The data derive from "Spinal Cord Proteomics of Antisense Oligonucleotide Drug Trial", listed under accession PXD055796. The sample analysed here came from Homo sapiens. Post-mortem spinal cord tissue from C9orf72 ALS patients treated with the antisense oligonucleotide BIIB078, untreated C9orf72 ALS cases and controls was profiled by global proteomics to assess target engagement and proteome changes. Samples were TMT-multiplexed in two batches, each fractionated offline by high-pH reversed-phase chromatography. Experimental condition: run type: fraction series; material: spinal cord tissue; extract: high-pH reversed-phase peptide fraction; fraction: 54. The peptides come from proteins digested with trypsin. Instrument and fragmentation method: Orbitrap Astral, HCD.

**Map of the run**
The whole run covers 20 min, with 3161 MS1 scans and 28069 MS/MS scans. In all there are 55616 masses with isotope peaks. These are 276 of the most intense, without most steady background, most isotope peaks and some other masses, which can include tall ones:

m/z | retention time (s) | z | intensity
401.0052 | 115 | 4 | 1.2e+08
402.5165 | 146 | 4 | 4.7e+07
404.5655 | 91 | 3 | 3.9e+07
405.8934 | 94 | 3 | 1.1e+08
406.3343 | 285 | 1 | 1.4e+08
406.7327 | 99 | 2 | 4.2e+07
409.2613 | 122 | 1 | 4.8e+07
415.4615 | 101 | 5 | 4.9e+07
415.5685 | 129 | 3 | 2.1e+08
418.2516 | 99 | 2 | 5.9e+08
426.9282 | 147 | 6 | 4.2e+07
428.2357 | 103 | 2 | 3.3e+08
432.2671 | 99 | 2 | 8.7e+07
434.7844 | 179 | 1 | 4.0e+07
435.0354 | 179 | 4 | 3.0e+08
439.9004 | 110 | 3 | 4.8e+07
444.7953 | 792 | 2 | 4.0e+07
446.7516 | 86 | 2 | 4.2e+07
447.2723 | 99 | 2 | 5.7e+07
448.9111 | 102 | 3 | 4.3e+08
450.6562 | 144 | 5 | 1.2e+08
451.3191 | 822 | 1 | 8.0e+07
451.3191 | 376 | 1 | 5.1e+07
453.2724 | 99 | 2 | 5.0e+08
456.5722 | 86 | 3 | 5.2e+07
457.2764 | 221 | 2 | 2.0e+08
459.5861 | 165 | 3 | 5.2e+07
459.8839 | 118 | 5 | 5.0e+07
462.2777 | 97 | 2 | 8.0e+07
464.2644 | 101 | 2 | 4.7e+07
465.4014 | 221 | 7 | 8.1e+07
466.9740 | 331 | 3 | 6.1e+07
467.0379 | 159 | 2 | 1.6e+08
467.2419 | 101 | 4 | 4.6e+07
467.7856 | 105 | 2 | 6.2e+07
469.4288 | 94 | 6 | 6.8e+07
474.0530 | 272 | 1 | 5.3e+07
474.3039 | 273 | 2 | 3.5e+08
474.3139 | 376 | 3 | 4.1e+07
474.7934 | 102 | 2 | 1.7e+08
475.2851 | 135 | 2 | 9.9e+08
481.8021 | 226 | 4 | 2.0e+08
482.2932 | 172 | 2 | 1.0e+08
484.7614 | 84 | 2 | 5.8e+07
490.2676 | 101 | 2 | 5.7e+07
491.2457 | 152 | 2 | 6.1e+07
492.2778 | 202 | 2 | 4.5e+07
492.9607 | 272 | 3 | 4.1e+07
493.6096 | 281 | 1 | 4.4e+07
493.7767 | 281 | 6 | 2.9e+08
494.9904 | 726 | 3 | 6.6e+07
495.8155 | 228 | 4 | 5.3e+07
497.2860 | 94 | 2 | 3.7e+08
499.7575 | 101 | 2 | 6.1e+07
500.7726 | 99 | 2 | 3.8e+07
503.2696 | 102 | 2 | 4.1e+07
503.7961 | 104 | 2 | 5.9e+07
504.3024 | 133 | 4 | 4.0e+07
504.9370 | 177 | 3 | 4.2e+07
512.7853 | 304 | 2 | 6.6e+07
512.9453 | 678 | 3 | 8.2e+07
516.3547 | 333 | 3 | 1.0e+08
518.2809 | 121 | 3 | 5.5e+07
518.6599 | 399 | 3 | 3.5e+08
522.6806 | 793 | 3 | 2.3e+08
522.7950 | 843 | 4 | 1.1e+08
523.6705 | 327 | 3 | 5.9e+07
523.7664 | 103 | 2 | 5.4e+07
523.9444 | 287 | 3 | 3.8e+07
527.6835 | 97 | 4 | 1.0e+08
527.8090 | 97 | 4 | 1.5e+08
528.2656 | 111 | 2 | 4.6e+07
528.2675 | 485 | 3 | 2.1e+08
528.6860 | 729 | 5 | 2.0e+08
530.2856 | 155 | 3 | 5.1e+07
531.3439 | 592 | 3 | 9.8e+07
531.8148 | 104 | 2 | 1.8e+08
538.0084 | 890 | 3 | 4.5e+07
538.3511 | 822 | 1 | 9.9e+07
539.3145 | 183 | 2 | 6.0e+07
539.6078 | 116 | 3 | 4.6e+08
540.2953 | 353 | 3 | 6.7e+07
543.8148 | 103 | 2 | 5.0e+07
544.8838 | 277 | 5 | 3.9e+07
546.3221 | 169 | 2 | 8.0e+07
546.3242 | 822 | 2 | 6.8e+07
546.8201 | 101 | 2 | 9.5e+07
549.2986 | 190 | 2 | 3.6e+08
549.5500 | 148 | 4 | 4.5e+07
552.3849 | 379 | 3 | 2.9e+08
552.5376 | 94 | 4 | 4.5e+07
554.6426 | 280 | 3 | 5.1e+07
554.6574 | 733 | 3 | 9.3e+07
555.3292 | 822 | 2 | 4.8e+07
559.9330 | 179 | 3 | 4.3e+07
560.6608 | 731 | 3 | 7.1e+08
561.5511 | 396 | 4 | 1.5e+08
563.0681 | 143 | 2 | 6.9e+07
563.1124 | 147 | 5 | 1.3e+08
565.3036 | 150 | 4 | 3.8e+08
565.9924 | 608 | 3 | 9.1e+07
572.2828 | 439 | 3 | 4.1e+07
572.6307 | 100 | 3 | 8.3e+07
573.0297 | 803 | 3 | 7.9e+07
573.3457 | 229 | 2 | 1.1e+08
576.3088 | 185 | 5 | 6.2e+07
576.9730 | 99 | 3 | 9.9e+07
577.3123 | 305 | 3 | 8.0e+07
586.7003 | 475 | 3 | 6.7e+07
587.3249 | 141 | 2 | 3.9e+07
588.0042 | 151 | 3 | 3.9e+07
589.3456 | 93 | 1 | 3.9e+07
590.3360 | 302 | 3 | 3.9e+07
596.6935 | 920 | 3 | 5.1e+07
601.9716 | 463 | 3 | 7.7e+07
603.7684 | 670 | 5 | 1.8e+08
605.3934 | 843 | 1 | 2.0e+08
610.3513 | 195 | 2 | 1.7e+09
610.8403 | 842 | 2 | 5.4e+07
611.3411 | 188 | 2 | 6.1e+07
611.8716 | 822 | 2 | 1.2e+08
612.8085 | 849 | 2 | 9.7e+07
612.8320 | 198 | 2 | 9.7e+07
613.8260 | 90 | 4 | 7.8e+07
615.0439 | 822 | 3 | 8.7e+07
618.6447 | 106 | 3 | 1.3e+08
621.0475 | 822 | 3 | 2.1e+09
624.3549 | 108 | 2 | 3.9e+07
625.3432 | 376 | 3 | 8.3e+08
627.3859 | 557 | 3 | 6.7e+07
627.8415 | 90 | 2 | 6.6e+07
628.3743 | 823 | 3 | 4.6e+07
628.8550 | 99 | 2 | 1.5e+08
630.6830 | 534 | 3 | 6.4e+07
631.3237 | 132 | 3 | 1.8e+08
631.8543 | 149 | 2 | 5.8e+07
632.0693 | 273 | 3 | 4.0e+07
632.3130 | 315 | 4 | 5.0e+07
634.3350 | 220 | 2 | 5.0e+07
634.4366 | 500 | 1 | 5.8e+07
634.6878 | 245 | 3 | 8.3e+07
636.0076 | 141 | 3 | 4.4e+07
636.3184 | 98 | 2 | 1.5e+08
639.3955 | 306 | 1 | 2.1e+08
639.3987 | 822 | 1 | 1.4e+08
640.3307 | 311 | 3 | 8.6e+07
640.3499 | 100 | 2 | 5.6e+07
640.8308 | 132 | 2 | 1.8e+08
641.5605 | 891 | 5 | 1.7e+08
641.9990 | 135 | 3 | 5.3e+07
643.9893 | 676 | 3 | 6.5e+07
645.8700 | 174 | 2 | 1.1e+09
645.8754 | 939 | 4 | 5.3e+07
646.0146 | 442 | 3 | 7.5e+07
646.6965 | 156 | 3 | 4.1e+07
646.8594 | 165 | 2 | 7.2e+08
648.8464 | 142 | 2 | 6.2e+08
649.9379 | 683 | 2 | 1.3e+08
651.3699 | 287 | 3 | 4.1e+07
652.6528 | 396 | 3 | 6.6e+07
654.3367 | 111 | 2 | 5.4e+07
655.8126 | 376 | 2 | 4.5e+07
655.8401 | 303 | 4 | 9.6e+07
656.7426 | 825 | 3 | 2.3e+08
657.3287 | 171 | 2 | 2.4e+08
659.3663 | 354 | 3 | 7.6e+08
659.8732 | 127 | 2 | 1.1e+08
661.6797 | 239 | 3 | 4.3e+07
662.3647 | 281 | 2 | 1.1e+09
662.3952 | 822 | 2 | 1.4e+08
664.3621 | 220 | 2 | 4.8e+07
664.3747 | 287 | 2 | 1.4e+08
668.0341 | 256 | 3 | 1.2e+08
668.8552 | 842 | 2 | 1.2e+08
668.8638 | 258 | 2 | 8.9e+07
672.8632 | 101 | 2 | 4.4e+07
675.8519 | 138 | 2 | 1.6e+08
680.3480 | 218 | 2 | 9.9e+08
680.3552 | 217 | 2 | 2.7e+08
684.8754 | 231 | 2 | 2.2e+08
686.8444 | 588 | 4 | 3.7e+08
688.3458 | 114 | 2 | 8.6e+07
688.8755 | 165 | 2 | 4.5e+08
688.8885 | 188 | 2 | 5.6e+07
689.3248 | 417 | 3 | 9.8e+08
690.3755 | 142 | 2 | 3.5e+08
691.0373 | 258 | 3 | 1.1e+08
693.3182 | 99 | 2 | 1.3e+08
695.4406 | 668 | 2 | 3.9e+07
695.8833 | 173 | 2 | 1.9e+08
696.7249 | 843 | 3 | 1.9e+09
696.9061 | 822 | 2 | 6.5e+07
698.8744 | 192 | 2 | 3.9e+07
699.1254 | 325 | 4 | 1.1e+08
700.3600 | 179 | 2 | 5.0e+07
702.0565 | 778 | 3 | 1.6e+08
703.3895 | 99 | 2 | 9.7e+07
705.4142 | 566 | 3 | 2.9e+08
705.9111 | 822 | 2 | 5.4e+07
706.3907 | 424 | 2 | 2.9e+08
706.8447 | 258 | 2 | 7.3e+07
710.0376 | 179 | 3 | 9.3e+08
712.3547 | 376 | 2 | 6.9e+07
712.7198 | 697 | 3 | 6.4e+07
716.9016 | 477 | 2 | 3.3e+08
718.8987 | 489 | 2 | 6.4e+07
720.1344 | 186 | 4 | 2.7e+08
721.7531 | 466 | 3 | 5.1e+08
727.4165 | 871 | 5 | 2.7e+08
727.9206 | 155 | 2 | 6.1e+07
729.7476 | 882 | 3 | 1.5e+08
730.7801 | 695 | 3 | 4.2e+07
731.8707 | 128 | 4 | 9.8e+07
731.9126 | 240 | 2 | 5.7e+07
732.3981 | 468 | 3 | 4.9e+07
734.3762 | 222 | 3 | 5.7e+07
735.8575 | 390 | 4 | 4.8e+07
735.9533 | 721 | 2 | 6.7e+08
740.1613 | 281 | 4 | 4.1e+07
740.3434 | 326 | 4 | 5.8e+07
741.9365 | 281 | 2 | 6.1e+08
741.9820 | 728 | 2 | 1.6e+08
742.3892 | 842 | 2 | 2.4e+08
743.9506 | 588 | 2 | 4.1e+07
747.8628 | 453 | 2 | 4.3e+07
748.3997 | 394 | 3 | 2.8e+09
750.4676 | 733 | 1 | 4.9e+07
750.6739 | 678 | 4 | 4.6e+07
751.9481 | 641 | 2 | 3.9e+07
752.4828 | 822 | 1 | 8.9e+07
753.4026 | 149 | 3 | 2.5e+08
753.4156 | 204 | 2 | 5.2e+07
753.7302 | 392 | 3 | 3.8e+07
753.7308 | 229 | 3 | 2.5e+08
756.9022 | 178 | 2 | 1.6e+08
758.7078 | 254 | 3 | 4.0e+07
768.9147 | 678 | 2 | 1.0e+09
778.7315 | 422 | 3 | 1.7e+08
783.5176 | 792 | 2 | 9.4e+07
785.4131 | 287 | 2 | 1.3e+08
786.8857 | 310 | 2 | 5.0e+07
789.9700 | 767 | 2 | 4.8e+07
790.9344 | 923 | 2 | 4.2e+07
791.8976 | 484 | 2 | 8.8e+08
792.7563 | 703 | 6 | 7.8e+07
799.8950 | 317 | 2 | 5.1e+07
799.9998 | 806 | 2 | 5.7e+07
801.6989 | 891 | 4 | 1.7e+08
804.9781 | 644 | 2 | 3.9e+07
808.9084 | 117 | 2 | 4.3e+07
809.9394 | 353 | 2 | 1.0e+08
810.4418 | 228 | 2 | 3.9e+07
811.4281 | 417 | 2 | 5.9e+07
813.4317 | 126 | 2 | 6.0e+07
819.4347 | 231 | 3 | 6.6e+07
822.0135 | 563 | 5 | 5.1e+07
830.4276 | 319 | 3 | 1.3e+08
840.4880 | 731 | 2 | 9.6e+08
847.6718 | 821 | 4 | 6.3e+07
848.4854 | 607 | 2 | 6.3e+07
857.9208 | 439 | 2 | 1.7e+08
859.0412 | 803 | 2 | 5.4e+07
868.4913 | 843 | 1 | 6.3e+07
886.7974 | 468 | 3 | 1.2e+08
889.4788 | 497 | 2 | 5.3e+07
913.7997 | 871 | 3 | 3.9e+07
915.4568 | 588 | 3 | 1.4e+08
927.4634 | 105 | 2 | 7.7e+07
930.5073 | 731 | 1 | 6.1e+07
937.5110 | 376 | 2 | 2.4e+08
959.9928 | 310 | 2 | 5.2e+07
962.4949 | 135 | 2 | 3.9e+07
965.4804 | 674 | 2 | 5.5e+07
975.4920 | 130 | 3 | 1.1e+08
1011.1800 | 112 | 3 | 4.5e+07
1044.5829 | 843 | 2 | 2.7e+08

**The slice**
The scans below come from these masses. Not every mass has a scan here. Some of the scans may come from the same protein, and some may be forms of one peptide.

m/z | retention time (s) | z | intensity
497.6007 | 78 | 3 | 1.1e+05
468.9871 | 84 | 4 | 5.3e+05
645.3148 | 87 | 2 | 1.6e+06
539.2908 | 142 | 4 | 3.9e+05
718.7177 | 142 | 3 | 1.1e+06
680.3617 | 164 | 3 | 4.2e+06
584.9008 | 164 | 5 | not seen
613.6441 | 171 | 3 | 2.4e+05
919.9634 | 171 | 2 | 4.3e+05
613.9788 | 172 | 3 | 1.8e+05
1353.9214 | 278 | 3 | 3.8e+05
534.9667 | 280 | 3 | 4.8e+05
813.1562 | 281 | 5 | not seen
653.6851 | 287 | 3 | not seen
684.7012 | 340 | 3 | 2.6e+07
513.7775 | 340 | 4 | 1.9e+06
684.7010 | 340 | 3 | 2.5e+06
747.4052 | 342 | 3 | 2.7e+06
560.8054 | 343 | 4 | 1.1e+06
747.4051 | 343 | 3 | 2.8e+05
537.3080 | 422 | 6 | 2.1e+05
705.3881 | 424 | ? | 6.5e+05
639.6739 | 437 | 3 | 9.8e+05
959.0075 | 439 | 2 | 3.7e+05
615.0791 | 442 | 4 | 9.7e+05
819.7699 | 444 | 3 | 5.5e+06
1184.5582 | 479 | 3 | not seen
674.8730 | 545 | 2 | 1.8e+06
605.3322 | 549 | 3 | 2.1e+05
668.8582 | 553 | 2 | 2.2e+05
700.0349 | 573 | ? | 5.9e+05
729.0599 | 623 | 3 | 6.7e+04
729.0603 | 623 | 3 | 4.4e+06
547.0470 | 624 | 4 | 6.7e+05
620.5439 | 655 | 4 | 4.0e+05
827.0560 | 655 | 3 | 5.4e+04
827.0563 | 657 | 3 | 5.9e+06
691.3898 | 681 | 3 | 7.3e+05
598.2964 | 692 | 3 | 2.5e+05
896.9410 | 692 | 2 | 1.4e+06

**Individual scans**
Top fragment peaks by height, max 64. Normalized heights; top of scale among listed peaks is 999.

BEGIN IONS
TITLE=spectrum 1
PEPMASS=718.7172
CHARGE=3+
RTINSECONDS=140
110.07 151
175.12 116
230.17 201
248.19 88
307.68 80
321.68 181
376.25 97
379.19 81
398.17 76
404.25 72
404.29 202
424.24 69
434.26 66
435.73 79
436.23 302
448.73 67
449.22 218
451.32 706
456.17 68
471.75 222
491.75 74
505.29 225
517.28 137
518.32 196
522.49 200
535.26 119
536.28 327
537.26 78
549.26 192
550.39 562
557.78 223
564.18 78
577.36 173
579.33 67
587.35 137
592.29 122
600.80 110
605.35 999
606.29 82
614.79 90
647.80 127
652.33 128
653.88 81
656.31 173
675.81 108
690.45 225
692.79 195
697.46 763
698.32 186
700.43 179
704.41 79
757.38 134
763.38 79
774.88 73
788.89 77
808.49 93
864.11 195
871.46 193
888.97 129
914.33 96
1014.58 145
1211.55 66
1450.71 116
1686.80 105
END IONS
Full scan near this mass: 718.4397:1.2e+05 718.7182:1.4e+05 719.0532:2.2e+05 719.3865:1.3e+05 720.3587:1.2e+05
Assigned peaks: Imm-H = 110.07; b3^2+ = 321.68; b4^2+ = 379.19; b1 = 434.26; b5-18^2+ = 448.73; b5-17^2+ = 449.22; y1 = 451.32; b2 = 505.29; b7-17^2+ = 549.26; y2 = 550.39; b7^2+ = 557.78; b8-17^2+ = 606.29; b8^2+ = 614.79; b9-18^2+ = 656.31; y3 = 697.46; b4 = 757.38; y4-17 = 808.49; b8-17 = 1211.55; b12-17 = 1686.80
Likeliest peptide: (tmtpro)-EAHDR(cit)AENTQFVK(tmtpro)
Conf.: fairly confident
Other contenders: (tmtpro)-EAHDRAEN(deam)TQFVK(tmtpro) (doubtful)
Too few site-determining ions to place the modification firmly.

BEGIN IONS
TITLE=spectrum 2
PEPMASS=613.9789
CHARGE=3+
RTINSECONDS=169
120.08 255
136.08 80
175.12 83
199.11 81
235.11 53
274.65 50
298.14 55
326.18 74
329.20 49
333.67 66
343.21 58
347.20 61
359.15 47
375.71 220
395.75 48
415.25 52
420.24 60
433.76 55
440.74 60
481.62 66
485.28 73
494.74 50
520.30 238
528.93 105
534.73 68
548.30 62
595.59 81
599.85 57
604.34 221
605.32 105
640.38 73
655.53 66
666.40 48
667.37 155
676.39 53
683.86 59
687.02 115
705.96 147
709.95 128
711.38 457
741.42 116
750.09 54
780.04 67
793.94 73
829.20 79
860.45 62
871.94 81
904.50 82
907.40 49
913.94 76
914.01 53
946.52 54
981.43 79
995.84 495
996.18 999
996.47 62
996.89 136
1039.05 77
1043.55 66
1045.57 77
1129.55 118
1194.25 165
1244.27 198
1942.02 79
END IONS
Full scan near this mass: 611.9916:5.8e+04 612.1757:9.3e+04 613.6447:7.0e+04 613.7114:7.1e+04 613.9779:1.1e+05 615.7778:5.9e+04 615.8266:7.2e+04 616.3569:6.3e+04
Assigned peaks: Imm-F = 120.08; y1 = 175.12; y3-17 = 326.18; y3 = 343.21; y5 = 485.28; b3 = 520.30; b4 = 667.37; y7 = 711.38; y10-18 = 996.47
Likeliest peptide: (tmtpro)-AGSFTGTSDPEAAPAR as its M+1 isotope
Conf.: fairly confident

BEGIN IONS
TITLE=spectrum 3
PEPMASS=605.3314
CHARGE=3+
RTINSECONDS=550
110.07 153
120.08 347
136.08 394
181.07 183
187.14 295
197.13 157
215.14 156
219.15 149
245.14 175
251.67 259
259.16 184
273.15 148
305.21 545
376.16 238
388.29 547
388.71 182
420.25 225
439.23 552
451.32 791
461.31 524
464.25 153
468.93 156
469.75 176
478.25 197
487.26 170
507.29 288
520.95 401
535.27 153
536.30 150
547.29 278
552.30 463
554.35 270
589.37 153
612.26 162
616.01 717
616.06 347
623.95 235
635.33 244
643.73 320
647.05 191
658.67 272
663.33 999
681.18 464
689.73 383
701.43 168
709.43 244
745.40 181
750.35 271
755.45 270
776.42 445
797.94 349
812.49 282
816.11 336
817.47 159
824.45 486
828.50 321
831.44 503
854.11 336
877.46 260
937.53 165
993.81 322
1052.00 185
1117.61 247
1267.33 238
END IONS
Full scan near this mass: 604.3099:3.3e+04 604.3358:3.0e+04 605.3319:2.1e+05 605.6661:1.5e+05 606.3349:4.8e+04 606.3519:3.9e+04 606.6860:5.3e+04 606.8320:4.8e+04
Assigned peaks: Imm-F = 120.08; tag ion = 305.21; b1 = 420.25; y1 = 451.32; b2 = 535.27; a3 = 635.33; b3 = 663.33; y3 = 709.43; b4 = 776.42; y4 = 824.45; b5 = 877.46; y5 = 937.53
Likeliest peptide: (tmtpro)-DDQITLDE(-h2o)FK(tmtpro)
Conf.: tentative
Other contenders: (tmtpro)-DDQITLD(-h2o)EFK(tmtpro) (doubtful)
Too few site-determining ions to place the modification firmly.

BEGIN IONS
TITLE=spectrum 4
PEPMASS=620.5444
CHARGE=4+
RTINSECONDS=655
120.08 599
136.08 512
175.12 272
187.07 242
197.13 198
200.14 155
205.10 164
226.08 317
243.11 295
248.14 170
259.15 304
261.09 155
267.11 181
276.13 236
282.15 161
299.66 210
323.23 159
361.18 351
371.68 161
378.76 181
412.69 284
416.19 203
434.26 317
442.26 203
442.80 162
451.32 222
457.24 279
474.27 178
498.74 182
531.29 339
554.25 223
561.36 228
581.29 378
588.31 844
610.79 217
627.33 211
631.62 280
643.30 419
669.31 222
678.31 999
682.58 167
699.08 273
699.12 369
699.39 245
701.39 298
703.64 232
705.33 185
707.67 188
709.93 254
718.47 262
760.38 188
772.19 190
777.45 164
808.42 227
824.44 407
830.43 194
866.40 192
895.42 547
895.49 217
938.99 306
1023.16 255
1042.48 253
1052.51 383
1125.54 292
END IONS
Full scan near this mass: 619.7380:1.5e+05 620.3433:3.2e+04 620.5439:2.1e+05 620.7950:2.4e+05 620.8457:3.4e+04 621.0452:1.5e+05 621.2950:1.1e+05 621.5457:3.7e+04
Assigned peaks: Imm-F = 120.08; Imm-Y = 136.08; y1 = 175.12; y3 = 361.18; b1 = 434.26; y4-17 = 457.24; y4 = 474.27; y5 = 531.29; y10-17^2+ = 554.25; b2 = 581.29; y6 = 588.31; y7 = 701.39; y8 = 830.43; b5 = 895.42; b6 = 1042.48
Likeliest peptide: (tmtpro)-EM(ox)QDAFQNAYMELGGLGER
Conf.: confident

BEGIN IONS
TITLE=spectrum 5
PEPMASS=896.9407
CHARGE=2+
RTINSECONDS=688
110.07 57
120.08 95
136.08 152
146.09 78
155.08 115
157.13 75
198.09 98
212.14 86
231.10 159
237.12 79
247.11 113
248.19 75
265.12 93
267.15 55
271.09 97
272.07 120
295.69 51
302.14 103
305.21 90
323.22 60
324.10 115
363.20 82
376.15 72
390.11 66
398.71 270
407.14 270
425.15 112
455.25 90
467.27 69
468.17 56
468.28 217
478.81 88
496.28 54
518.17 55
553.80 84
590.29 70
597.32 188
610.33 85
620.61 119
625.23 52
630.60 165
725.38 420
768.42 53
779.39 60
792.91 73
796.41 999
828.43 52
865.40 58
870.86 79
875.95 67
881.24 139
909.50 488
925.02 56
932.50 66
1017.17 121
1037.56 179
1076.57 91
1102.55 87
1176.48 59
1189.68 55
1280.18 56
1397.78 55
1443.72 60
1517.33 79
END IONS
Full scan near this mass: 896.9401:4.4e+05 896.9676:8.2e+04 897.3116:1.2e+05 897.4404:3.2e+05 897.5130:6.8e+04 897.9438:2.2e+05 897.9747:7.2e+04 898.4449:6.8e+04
Assigned peaks: Imm-Y = 136.08; internal TEA = 302.14; tag ion = 305.21; internal C(cam)YT-18 = 407.14; internal C(cam)YT = 425.15; b1 = 468.28; b2 = 597.32; b3 = 725.38; a4 = 768.42; b4-17 = 779.39; b4 = 796.41; b5 = 909.50; b6 = 1037.56
Likeliest peptide: (tmtpro)-YEQAIQC(cam)YTEAI
Conf.: confident

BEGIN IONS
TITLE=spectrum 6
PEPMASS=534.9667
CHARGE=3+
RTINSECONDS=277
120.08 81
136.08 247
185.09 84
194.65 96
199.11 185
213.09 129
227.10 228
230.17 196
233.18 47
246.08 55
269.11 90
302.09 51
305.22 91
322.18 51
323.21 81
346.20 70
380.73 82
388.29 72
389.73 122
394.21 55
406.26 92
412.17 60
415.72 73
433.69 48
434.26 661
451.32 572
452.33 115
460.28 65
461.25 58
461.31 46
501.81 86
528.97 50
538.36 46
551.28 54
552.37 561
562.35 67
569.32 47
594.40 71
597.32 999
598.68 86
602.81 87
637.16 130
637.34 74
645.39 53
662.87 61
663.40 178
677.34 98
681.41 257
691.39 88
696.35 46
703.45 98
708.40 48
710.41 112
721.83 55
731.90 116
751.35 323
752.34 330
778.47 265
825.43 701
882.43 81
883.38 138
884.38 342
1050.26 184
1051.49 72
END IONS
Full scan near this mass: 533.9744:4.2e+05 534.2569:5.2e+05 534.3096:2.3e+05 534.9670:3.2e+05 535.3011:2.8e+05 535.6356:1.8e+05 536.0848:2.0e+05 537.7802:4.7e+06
Assigned peaks: Imm-Y = 136.08; internal DP-28 = 185.09; internal PE-28 = 199.11; internal DP = 213.09; internal PE = 227.10; tag ion = 305.22; y4-18^2+ = 380.73; y4^2+ = 389.73; a1 = 406.26; b1 = 434.26; y1 = 451.32; p-18^3+ = 528.97; y2 = 552.37; a2 = 569.32; b2 = 597.32; y3-18 = 663.40; y3 = 681.41; b3 = 710.41; y4 = 778.47; b4 = 825.43
Likeliest peptide: (tmtpro)-EYIDPETK(tmtpro)
Conf.: confident

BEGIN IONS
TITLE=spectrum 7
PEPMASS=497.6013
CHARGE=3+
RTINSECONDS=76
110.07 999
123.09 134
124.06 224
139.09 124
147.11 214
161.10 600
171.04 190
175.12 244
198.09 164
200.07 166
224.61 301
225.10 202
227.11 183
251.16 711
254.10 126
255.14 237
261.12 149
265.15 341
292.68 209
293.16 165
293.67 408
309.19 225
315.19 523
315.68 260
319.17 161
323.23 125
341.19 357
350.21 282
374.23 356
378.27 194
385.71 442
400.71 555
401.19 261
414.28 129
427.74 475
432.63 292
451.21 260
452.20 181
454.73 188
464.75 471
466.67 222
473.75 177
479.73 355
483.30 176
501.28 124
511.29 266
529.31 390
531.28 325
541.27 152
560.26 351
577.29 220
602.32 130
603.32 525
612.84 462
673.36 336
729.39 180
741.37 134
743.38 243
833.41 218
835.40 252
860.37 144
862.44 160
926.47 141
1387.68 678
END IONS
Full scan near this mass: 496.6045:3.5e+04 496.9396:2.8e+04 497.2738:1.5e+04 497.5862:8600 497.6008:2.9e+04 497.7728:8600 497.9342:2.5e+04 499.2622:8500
Assigned peaks: Imm-H = 110.07; y1 = 175.12; y2-17 = 255.14; b2^2+ = 265.15; b3^2+ = 315.68; b5-18^2+ = 400.71; y4 = 501.28; b2-18 = 511.29; b2 = 529.31; y10-18^2+ = 541.27; y5 = 602.32; y6 = 673.36
Likeliest peptide: (tmtpro)-SHTSTATQTPR
Conf.: confident

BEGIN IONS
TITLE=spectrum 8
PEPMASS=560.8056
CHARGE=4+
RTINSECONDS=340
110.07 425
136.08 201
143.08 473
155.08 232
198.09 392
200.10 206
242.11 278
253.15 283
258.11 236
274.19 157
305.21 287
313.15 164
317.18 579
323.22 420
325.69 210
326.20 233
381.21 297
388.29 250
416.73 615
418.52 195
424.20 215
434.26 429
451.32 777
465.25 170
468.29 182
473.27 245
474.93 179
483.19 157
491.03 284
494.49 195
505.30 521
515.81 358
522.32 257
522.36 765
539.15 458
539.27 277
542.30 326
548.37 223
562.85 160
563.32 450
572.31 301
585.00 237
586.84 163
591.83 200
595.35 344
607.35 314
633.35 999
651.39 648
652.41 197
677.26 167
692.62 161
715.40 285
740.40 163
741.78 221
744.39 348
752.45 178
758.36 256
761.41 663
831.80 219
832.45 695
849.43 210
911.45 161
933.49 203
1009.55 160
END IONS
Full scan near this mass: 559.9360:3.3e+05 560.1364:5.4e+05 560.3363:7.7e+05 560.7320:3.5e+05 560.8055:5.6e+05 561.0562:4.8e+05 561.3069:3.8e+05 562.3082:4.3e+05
Assigned peaks: internal AAD = 258.11; tag ion = 305.21; y3^2+ = 326.20; b1 = 434.26; y1 = 451.32; b2 = 505.30; y2 = 522.36; b3 = 633.35; y3 = 651.39; y13^2+ = 740.40; b4-17 = 744.39; y4 = 752.45; b4 = 761.41; b5 = 832.45; y7 = 1009.55
Likeliest peptide: (tmtpro)-EAQQALGSAAADATEAK(tmtpro)
Conf.: confident

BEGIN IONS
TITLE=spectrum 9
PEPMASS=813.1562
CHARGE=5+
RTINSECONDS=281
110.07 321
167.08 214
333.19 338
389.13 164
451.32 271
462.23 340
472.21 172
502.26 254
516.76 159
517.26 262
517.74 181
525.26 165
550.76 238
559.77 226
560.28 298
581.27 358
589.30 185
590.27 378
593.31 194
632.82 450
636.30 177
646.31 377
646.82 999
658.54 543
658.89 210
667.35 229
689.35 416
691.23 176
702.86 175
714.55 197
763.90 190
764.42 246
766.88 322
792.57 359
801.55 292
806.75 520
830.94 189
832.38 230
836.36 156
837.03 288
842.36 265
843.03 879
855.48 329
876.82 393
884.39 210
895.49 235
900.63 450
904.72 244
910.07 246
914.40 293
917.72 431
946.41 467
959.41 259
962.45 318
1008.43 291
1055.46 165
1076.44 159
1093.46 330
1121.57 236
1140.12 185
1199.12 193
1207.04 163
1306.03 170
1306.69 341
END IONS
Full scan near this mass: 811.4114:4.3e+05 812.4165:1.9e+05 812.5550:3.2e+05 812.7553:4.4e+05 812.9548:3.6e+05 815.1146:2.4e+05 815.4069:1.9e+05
Assigned peaks: Imm-H = 110.07; y3 = 333.19; y4 = 462.23; b7-18^2+ = 550.76; b7^2+ = 559.77; b2 = 593.31; y6 = 689.35; b11^2+ = 766.88; b19^3+ = 842.36; y9-17 = 1076.44; y9 = 1093.46
Likeliest peptide: (tmtpro)-C(cam)QPGFHSLTEAGC(cam)RPC(cam)SC(cam)DPSGSIDEC(cam)NIETGR as its M+3 isotope
Conf.: leaning

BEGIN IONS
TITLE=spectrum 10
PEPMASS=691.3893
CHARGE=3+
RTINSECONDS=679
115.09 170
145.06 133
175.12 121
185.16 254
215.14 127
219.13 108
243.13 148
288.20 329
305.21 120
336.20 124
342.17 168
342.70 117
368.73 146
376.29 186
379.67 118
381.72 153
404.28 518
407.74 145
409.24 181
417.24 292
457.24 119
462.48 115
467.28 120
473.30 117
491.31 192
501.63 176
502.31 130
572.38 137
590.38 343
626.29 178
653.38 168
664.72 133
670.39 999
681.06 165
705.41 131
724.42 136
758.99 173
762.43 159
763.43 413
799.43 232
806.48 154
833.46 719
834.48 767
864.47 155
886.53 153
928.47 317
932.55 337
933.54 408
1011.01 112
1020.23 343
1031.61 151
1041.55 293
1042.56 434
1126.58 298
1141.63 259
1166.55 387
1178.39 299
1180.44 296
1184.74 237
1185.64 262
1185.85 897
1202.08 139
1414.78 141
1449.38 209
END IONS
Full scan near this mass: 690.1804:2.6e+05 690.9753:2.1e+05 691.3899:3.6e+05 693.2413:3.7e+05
Assigned peaks: y1 = 175.12; y2 = 288.20; tag ion = 305.21; a1 = 376.29; b1 = 404.28; y3 = 417.24; y4-17 = 457.24; b2-18 = 473.30; b2 = 491.31; b3-18 = 572.38; b3 = 590.38; y6 = 670.39; b4 = 705.41; b5 = 762.43; y7 = 799.43; b6 = 833.46; y8 = 928.47; b7 = 932.55; b8 = 1031.61; y9 = 1041.55
Likeliest peptide: (tmtpro)-VSVN(deam)GAVVLEEPVGELR
Conf.: confident

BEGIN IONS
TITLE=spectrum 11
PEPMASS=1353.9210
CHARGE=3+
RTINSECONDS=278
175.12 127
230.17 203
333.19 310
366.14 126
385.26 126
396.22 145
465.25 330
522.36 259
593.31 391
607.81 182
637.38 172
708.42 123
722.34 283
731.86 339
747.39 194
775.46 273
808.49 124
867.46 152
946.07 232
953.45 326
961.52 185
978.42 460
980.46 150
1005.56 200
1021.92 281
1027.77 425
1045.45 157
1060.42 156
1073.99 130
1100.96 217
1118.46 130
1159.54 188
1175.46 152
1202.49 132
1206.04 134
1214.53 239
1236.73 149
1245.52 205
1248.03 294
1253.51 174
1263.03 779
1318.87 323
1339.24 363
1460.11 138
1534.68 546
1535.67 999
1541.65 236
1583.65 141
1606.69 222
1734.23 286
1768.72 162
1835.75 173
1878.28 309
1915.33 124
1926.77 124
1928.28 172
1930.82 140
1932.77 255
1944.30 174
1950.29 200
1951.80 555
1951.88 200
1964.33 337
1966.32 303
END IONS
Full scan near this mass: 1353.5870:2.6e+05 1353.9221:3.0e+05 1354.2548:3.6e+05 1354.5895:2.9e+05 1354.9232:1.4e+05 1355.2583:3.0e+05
Assigned peaks: y1 = 175.12; y3 = 333.19; b1 = 465.25; b2 = 593.31; b8-17^2+ = 607.81; b10-18^2+ = 722.34; b14^2+ = 953.45; y8 = 978.42; b19^2+ = 1263.03; y14 = 1534.68; y14 M+1 = 1535.67; b28-17^2+ = 1734.23
Likeliest peptide: (tmtpro)-C(cam)QPGFHSLTEAGC(cam)RPC(cam)SC(cam)DPSGSIDEC(cam)NIETGR as its M+1 isotope
Conf.: tentative

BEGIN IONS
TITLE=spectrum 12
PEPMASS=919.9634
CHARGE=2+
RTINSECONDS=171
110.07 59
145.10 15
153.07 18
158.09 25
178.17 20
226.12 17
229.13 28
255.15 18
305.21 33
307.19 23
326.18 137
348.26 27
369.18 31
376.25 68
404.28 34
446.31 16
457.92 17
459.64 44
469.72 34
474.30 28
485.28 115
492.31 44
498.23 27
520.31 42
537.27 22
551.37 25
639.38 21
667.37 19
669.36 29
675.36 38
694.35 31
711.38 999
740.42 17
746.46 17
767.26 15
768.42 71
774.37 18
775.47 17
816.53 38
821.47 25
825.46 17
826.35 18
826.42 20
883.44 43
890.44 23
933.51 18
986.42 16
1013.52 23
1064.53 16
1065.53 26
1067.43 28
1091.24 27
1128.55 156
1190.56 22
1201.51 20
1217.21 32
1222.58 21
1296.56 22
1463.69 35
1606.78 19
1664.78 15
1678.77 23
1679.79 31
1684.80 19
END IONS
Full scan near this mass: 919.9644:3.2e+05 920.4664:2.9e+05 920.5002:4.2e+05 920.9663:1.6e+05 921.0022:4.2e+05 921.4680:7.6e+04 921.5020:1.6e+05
Assigned peaks: y1-17 = 158.09; y2-17 = 229.13; tag ion = 305.21; y3-17 = 326.18; a1 = 348.26; internal PEAA = 369.18; b1 = 376.25; y5 = 485.28; a3 = 492.31; b3 = 520.31; internal PEAAPA = 537.27; a4 = 639.38; b4 = 667.37; y7-17 = 694.35; y7 = 711.38; b5 = 768.42; y8 = 826.42; b8 = 1013.52; b9 = 1128.55; y15 = 1463.69; b15 = 1664.78
Likeliest peptide: (tmtpro)-AGSFTGTSDPEAAPAR
Conf.: confident

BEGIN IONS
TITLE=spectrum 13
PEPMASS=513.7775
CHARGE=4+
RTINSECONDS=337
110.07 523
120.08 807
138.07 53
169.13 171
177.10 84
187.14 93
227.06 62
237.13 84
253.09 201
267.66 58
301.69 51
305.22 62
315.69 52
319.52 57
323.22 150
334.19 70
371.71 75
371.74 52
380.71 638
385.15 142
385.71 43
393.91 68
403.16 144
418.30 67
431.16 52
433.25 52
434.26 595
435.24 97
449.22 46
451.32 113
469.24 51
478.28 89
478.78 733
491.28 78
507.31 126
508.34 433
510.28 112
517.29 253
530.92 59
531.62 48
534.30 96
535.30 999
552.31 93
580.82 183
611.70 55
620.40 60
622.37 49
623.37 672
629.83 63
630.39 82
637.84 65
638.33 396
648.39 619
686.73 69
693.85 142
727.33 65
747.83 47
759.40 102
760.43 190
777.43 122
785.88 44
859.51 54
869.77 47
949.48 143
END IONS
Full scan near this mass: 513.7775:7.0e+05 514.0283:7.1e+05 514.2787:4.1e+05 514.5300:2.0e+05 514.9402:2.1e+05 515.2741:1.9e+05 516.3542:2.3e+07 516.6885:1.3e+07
Assigned peaks: Imm-H = 110.07; Imm-F = 120.08; internal VH = 237.13; internal HD = 253.09; tag ion = 305.22; y6^3+ = 319.52; internal PVH = 334.19; y4-18^2+ = 371.71; y4^2+ = 380.71; b1 = 434.26; internal PVHD = 449.22; y1 = 451.32; y6^2+ = 478.78; a2 = 507.31; y2 = 508.34; b2-18 = 517.29; b2 = 535.30; y7^2+ = 552.31; y8^2+ = 580.82; a3 = 620.40; y3 = 623.37; y9^2+ = 638.33; b3 = 648.39; y10-18^2+ = 693.85; y11^2+ = 759.40; y4 = 760.43; b4 = 777.43; b6 = 949.48
Likeliest peptide: (tmtpro)-ETLEDGFPVHDGK(tmtpro)
Conf.: confident

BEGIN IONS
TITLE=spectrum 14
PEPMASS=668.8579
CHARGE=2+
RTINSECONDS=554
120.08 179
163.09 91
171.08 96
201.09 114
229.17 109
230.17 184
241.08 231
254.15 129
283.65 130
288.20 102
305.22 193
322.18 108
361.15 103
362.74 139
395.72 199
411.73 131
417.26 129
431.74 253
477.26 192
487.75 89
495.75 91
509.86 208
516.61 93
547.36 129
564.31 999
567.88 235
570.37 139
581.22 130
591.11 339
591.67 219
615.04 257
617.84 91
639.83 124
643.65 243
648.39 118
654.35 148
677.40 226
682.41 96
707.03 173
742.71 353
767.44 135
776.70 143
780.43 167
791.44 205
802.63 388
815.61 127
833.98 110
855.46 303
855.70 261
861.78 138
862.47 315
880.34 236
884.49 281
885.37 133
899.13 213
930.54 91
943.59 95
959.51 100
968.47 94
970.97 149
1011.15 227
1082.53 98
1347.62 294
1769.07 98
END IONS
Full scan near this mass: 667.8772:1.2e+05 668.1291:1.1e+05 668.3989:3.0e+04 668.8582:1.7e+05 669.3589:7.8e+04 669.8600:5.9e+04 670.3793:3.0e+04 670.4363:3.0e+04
Assigned peaks: b2 = 564.31; b3 = 677.40; b4 = 791.44; b5 = 862.47
Likeliest peptide: (tmtpro)-MQINAEEVV
Conf.: tentative

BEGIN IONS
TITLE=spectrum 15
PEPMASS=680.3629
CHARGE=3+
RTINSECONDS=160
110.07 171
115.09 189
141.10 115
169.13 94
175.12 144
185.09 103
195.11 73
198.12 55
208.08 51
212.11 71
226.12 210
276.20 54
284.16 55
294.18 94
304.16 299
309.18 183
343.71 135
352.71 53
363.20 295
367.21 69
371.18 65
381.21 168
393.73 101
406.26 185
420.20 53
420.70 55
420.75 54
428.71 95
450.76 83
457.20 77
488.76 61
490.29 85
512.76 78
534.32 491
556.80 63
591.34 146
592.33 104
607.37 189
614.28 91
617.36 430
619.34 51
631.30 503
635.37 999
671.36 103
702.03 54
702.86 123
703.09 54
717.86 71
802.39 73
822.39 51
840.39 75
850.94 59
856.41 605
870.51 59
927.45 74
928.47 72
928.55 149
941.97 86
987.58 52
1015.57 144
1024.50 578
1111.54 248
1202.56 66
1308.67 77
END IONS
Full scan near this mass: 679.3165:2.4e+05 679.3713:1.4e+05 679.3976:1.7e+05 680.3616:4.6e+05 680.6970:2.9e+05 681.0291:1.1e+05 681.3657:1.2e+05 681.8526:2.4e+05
Assigned peaks: y1 = 175.12; internal SP = 185.09; internal PP = 195.11; internal PQ-28 = 198.12; internal PQ = 226.12; internal PVS = 284.16; internal PPV = 294.18; y2 = 304.16; y6-18^2+ = 371.18; internal PPVS = 381.21; b1 = 406.26; y7-17^2+ = 420.20; y7-17^2+ M+1 = 420.70; y7^2+ = 428.71; y9^2+ = 512.76; b2 = 534.32; a3 = 607.37; y5-17 = 614.28; b3-18 = 617.36; y5 = 631.30; b3 = 635.37; y13^2+ = 702.86; y7 = 856.41; y8 = 927.45; b6 = 928.55; a7 = 987.58; b7 = 1015.57; y9 = 1024.50; y10 = 1111.54
Likeliest peptide: (tmtpro)-TQTPPVSPAPQPTEER
Conf.: confident

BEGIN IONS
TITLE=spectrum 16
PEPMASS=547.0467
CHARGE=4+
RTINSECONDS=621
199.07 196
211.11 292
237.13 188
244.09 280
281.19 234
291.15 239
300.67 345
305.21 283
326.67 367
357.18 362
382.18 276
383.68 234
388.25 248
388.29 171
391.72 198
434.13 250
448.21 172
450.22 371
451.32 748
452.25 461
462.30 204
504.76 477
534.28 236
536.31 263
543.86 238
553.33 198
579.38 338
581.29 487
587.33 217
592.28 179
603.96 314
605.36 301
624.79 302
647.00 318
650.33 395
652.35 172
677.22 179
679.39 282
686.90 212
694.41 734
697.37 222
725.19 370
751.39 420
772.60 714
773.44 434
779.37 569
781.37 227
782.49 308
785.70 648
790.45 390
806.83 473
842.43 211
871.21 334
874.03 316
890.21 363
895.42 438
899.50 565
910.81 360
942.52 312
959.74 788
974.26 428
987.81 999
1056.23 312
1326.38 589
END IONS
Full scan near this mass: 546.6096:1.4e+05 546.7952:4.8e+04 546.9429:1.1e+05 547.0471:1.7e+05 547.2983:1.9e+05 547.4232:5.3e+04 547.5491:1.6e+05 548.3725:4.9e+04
Assigned peaks: tag ion = 305.21; y1 = 451.32; b1 = 452.25; y2 = 579.38; b2 = 581.29; y3 = 694.41; b4 = 781.37; b5 = 895.42
Likeliest peptide: (tmtpro)-M(ox)EAENLEQLIDQK(tmtpro)
Conf.: confident

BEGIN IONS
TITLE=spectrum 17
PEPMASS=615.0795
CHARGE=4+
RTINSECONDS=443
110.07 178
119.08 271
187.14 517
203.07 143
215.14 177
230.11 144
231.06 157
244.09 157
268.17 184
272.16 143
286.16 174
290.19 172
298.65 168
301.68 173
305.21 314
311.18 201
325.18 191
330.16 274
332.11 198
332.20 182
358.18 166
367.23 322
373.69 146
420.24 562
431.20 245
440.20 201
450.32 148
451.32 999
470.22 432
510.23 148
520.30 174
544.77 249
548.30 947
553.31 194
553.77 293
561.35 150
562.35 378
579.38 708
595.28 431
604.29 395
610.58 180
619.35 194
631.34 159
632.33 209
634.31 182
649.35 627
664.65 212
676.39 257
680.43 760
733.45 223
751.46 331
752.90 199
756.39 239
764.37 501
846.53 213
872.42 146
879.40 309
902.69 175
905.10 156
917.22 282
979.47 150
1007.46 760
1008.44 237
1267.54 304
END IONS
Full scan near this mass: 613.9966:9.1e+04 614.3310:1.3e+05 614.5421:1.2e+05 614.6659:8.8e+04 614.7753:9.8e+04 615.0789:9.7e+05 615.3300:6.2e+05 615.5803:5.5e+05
Assigned peaks: internal TI-28 = 187.14; internal DS = 203.07; internal TI = 215.14; internal QT = 230.11; internal DD = 231.06; internal DQ = 244.09; internal SAL = 272.16; y2^2+ = 290.19; tag ion = 305.21; internal TID = 330.16; internal TDD = 332.11; y3-17^2+ = 332.20; y4-18^2+ = 367.23; b1 = 420.24; y1 = 451.32; a2 = 520.30; b2 = 548.30; y2-17 = 562.35; y2 = 579.38; p-18^4+ = 610.58; b3-18 = 631.34; b3-17 = 632.33; b3 = 649.35; y10^2+ = 676.39; y3 = 680.43; y4-18 = 733.45; y4 = 751.46; b4 = 764.37; y5-18 = 846.53; b5 = 879.40; a6 = 979.47; b6 = 1007.46
Likeliest peptide: (tmtpro)-DQTDDQVTIDSALATQK(tmtpro)
Conf.: confident

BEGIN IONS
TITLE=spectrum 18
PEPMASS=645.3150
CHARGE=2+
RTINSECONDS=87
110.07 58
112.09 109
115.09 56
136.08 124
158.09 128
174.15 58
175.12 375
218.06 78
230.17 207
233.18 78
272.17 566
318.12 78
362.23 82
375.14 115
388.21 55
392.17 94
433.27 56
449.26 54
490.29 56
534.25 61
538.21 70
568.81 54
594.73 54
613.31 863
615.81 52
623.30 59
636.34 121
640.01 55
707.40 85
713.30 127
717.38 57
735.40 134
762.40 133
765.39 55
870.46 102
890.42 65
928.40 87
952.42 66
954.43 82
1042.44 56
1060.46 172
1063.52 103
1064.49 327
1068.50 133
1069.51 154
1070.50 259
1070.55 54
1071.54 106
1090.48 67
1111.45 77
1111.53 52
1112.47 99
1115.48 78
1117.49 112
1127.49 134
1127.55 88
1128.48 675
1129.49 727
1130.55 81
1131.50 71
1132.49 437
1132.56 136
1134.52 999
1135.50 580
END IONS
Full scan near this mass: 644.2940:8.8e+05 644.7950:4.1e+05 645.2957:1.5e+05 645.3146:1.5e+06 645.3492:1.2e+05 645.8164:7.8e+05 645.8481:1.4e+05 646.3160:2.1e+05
Assigned peaks: Imm-R-17 = 112.09; Imm-Y = 136.08; y1-17 = 158.09; y1 = 175.12; y2-17 = 318.12; b1 = 362.23; y3-17 = 375.14; y3 = 392.17; b2 = 490.29; y4-17 = 538.21; a5 = 707.40; y6 = 713.30; b5-18 = 717.38; b5 = 735.40; y8 = 928.40
Likeliest peptide: (tmtpro)-GQSGTYGC(cam)R
Conf.: fairly confident

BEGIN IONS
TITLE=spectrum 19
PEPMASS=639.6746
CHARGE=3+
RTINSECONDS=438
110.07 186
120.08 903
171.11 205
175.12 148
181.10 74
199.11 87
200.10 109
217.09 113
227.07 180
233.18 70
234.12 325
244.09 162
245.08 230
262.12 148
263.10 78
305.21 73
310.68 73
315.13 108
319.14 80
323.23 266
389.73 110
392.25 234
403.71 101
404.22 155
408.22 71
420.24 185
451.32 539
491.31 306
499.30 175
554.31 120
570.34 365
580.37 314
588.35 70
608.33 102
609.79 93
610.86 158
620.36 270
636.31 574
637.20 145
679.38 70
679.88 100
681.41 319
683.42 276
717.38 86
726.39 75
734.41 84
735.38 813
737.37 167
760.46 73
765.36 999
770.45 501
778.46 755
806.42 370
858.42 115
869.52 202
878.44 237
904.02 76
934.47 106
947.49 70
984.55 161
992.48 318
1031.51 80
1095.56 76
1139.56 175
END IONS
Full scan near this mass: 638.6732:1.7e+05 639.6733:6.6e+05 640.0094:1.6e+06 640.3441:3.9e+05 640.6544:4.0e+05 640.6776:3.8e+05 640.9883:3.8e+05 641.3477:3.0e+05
Assigned peaks: Imm-F = 120.08; internal PT-28 = 171.11; internal PT-18 = 181.10; internal PT = 199.11; internal NF-28 = 234.12; internal NF = 262.12; tag ion = 305.21; y4^2+ = 389.73; a1 = 392.25; b1 = 420.24; y1 = 451.32; y2 = 580.37; b3 = 636.31; y3 = 681.41; a4 = 737.37; y4-18 = 760.46; b4 = 765.36; y4 = 778.46; b5 = 878.44; b6 = 992.48; b7 = 1139.56
Likeliest peptide: (tmtpro)-DTDELNFPTEK(tmtpro)
Conf.: confident

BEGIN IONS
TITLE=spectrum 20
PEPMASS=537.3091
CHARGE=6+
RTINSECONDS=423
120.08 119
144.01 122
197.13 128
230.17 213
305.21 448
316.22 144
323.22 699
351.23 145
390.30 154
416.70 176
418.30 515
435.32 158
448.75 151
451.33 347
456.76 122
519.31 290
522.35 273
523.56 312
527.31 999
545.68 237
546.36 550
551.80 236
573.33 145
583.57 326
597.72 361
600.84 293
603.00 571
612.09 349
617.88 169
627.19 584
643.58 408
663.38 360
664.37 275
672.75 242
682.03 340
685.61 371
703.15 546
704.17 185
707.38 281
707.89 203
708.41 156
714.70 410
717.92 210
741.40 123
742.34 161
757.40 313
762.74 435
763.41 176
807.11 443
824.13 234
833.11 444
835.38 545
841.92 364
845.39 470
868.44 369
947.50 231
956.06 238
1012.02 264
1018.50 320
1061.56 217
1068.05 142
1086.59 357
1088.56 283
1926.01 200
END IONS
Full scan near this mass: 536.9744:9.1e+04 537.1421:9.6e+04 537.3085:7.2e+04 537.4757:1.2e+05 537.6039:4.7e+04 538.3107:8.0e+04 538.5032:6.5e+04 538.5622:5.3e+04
Assigned peaks: -
Likeliest peptide: unidentified

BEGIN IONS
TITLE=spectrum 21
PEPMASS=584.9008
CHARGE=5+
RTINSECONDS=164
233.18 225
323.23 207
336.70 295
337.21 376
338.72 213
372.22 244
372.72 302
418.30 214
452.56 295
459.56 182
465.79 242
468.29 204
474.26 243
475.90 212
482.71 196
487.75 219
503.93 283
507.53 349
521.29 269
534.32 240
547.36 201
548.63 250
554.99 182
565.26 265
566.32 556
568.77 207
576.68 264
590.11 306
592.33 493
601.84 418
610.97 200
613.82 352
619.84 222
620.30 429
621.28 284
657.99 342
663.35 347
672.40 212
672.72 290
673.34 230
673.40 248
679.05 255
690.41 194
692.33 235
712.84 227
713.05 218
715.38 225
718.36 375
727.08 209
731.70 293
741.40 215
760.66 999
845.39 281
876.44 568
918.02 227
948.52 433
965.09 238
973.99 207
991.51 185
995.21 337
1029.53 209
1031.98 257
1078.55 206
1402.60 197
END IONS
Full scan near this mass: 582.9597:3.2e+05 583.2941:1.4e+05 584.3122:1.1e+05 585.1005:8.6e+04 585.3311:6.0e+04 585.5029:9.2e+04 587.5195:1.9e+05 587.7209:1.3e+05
Assigned peaks: y5^2+ = 465.79; b2 = 521.29; y7^2+ = 566.32; b3 = 592.33; y8^2+ = 601.84; b10^2+ = 715.38; y12^2+ = 876.44
Likeliest peptide: (tmtpro)-SEALPEHTPYC(cam)EASNPRPEK(tmtpro)
Conf.: fairly confident

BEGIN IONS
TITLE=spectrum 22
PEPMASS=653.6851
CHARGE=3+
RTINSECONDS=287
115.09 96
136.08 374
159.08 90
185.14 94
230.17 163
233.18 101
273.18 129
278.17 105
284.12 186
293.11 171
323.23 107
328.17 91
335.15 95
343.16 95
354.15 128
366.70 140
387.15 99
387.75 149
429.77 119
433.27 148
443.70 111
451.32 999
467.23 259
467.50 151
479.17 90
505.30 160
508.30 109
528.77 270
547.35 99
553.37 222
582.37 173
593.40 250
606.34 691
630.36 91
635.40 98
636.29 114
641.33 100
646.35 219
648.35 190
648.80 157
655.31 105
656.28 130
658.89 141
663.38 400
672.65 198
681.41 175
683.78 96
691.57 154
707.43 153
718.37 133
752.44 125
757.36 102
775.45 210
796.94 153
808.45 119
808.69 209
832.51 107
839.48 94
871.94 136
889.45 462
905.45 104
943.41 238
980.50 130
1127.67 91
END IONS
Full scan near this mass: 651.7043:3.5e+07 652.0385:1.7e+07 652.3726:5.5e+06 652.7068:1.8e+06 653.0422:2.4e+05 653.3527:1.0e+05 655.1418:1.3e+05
Assigned peaks: internal PGE = 284.12; y1 = 451.32; b2 = 505.30; b3 = 606.34; y3 = 681.41; y11-18^2+ = 718.37; y4 = 752.44; y5 = 839.48; b6 = 889.45
Likeliest peptide: (tmtpro)-EATPGEMVSAETK(tmtpro) as its M+1 isotope
Conf.: confident

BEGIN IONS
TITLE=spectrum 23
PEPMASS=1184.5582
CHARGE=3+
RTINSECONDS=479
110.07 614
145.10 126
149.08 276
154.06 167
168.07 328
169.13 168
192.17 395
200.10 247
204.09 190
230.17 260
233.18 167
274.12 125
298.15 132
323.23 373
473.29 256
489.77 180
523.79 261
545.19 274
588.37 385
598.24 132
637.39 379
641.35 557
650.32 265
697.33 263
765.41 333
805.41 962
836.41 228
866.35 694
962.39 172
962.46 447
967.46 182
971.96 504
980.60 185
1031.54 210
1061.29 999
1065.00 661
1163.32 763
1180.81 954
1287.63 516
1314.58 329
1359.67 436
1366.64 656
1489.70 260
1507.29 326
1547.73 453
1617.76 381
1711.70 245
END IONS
Assigned peaks: y4 = 473.29; b6^2+ = 641.35; b9^2+ = 836.41; b11^2+ = 967.46; b3 = 980.60; y12 = 1287.63; b20-17^2+ = 1366.64; y14 = 1489.70; y16 = 1617.76
Likeliest peptide: (tmtpro)-K(tmtpro)QDDADQDM(ox)MMAGMASQAAQEAEINAR as its M+1 isotope
Conf.: leaning

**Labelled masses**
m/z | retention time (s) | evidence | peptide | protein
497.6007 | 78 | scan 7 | (tmtpro)-SHTSTATQTPR | CEP170B
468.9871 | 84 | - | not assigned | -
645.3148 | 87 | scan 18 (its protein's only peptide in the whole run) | (tmtpro)-GQSGTYGC(cam)R | BCAM (rests on one peptide)
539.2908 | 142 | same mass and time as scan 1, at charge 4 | (tmtpro)-EAHDR(cit)AENTQFVK(tmtpro) (site uncertain) | HMOX2
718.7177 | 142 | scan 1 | (tmtpro)-EAHDR(cit)AENTQFVK(tmtpro) (site uncertain) | HMOX2
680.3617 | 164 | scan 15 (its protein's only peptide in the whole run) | (tmtpro)-TQTPPVSPAPQPTEER | CTTN (rests on one peptide)
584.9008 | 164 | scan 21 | (tmtpro)-SEALPEHTPYC(cam)EASNPRPEK(tmtpro) | CEP170B
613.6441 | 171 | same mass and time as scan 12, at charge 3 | (tmtpro)-AGSFTGTSDPEAAPAR | CEP170B
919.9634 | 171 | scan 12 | (tmtpro)-AGSFTGTSDPEAAPAR | CEP170B
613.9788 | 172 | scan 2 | (tmtpro)-AGSFTGTSDPEAAPAR as its M+1 isotope | CEP170B
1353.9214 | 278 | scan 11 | (tmtpro)-C(cam)QPGFHSLTEAGC(cam)RPC(cam)SC(cam)DPSGSIDEC(cam)NIETGR as its M+1 isotope (uncertain) | LAMC1, if the peptide is right
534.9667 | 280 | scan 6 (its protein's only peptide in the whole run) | (tmtpro)-EYIDPETK(tmtpro) | CSNK1G1 (or a close relative) (rests on one peptide)
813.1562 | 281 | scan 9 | (tmtpro)-C(cam)QPGFHSLTEAGC(cam)RPC(cam)SC(cam)DPSGSIDEC(cam)NIETGR as its M+3 isotope (uncertain) | LAMC1, if the peptide is right
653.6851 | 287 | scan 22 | (tmtpro)-EATPGEMVSAETK(tmtpro) as its M+1 isotope | CEP170B
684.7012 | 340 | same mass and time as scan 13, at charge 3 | (tmtpro)-ETLEDGFPVHDGK(tmtpro) | HMOX2
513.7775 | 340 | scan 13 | (tmtpro)-ETLEDGFPVHDGK(tmtpro) | HMOX2
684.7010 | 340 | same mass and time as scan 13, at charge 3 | (tmtpro)-ETLEDGFPVHDGK(tmtpro) | HMOX2
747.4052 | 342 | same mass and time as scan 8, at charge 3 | (tmtpro)-EAQQALGSAAADATEAK(tmtpro) | LAMC1
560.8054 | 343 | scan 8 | (tmtpro)-EAQQALGSAAADATEAK(tmtpro) | LAMC1
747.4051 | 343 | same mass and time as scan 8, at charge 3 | (tmtpro)-EAQQALGSAAADATEAK(tmtpro) | LAMC1
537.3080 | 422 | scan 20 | not assigned | -
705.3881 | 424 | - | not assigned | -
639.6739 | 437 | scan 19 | (tmtpro)-DTDELNFPTEK(tmtpro) | ATP1A2
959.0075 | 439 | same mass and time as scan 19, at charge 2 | (tmtpro)-DTDELNFPTEK(tmtpro) | ATP1A2
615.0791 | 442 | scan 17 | (tmtpro)-DQTDDQVTIDSALATQK(tmtpro) | IDH2
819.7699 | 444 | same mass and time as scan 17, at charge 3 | (tmtpro)-DQTDDQVTIDSALATQK(tmtpro) | IDH2
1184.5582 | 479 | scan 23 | (tmtpro)-K(tmtpro)QDDADQDM(ox)MMAGMASQAAQEAEINAR as its M+1 isotope (uncertain) | LAMC1, if the peptide is right
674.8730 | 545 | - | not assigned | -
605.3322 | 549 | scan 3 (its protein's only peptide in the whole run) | (tmtpro)-DDQITLDE(-h2o)FK(tmtpro) (site uncertain) | VSNL1 (rests on one peptide)
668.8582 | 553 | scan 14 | (tmtpro)-MQINAEEVV (only a guess) | ATP1A2, if the peptide is right
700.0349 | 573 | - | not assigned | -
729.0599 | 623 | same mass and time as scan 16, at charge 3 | (tmtpro)-M(ox)EAENLEQLIDQK(tmtpro) | LAMC1
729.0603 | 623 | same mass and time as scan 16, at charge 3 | (tmtpro)-M(ox)EAENLEQLIDQK(tmtpro) | LAMC1
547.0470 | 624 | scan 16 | (tmtpro)-M(ox)EAENLEQLIDQK(tmtpro) | LAMC1
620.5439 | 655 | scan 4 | (tmtpro)-EM(ox)QDAFQNAYMELGGLGER | ATP1A2
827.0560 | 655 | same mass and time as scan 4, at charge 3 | (tmtpro)-EM(ox)QDAFQNAYMELGGLGER | ATP1A2
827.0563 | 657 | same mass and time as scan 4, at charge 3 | (tmtpro)-EM(ox)QDAFQNAYMELGGLGER | ATP1A2
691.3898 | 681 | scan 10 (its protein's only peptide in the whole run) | (tmtpro)-VSVN(deam)GAVVLEEPVGELR | PFAS (rests on one peptide)
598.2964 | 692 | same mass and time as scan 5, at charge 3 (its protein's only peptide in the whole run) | (tmtpro)-YEQAIQC(cam)YTEAI | TOMM70 (rests on one peptide)
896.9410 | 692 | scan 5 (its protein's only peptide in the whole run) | (tmtpro)-YEQAIQC(cam)YTEAI | TOMM70 (rests on one peptide)

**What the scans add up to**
- Scans 1 and 13: 2 peptides of Heme oxygenase 2 (HMOX2, P30519). These scans cover residues 43-55 and 247-259 of its 316 residues.
- Scans 2, 7, 12, 21 and 22: 4 peptides of Centrosomal protein of 170 kDa protein B (CEP170B, Q9Y4F5). These scans cover residues 131-150, 301-313, 1177-1192 and 1277-1287 of its 1589 residues.
- Scans 4 and 19: 2 peptides of Sodium/potassium-transporting ATPase subunit alpha-2 (ATP1A2, P50993). These scans cover residues 530-548 and 569-579 of its 1020 residues. Scan 14 may belong here too.
- Scans 8 and 16: 2 peptides of Laminin subunit gamma-1 (LAMC1, P11047). These scans cover residues 1291-1303 and 1407-1423 of its 1609 residues. Scans 9, 11 and 23 may belong here too.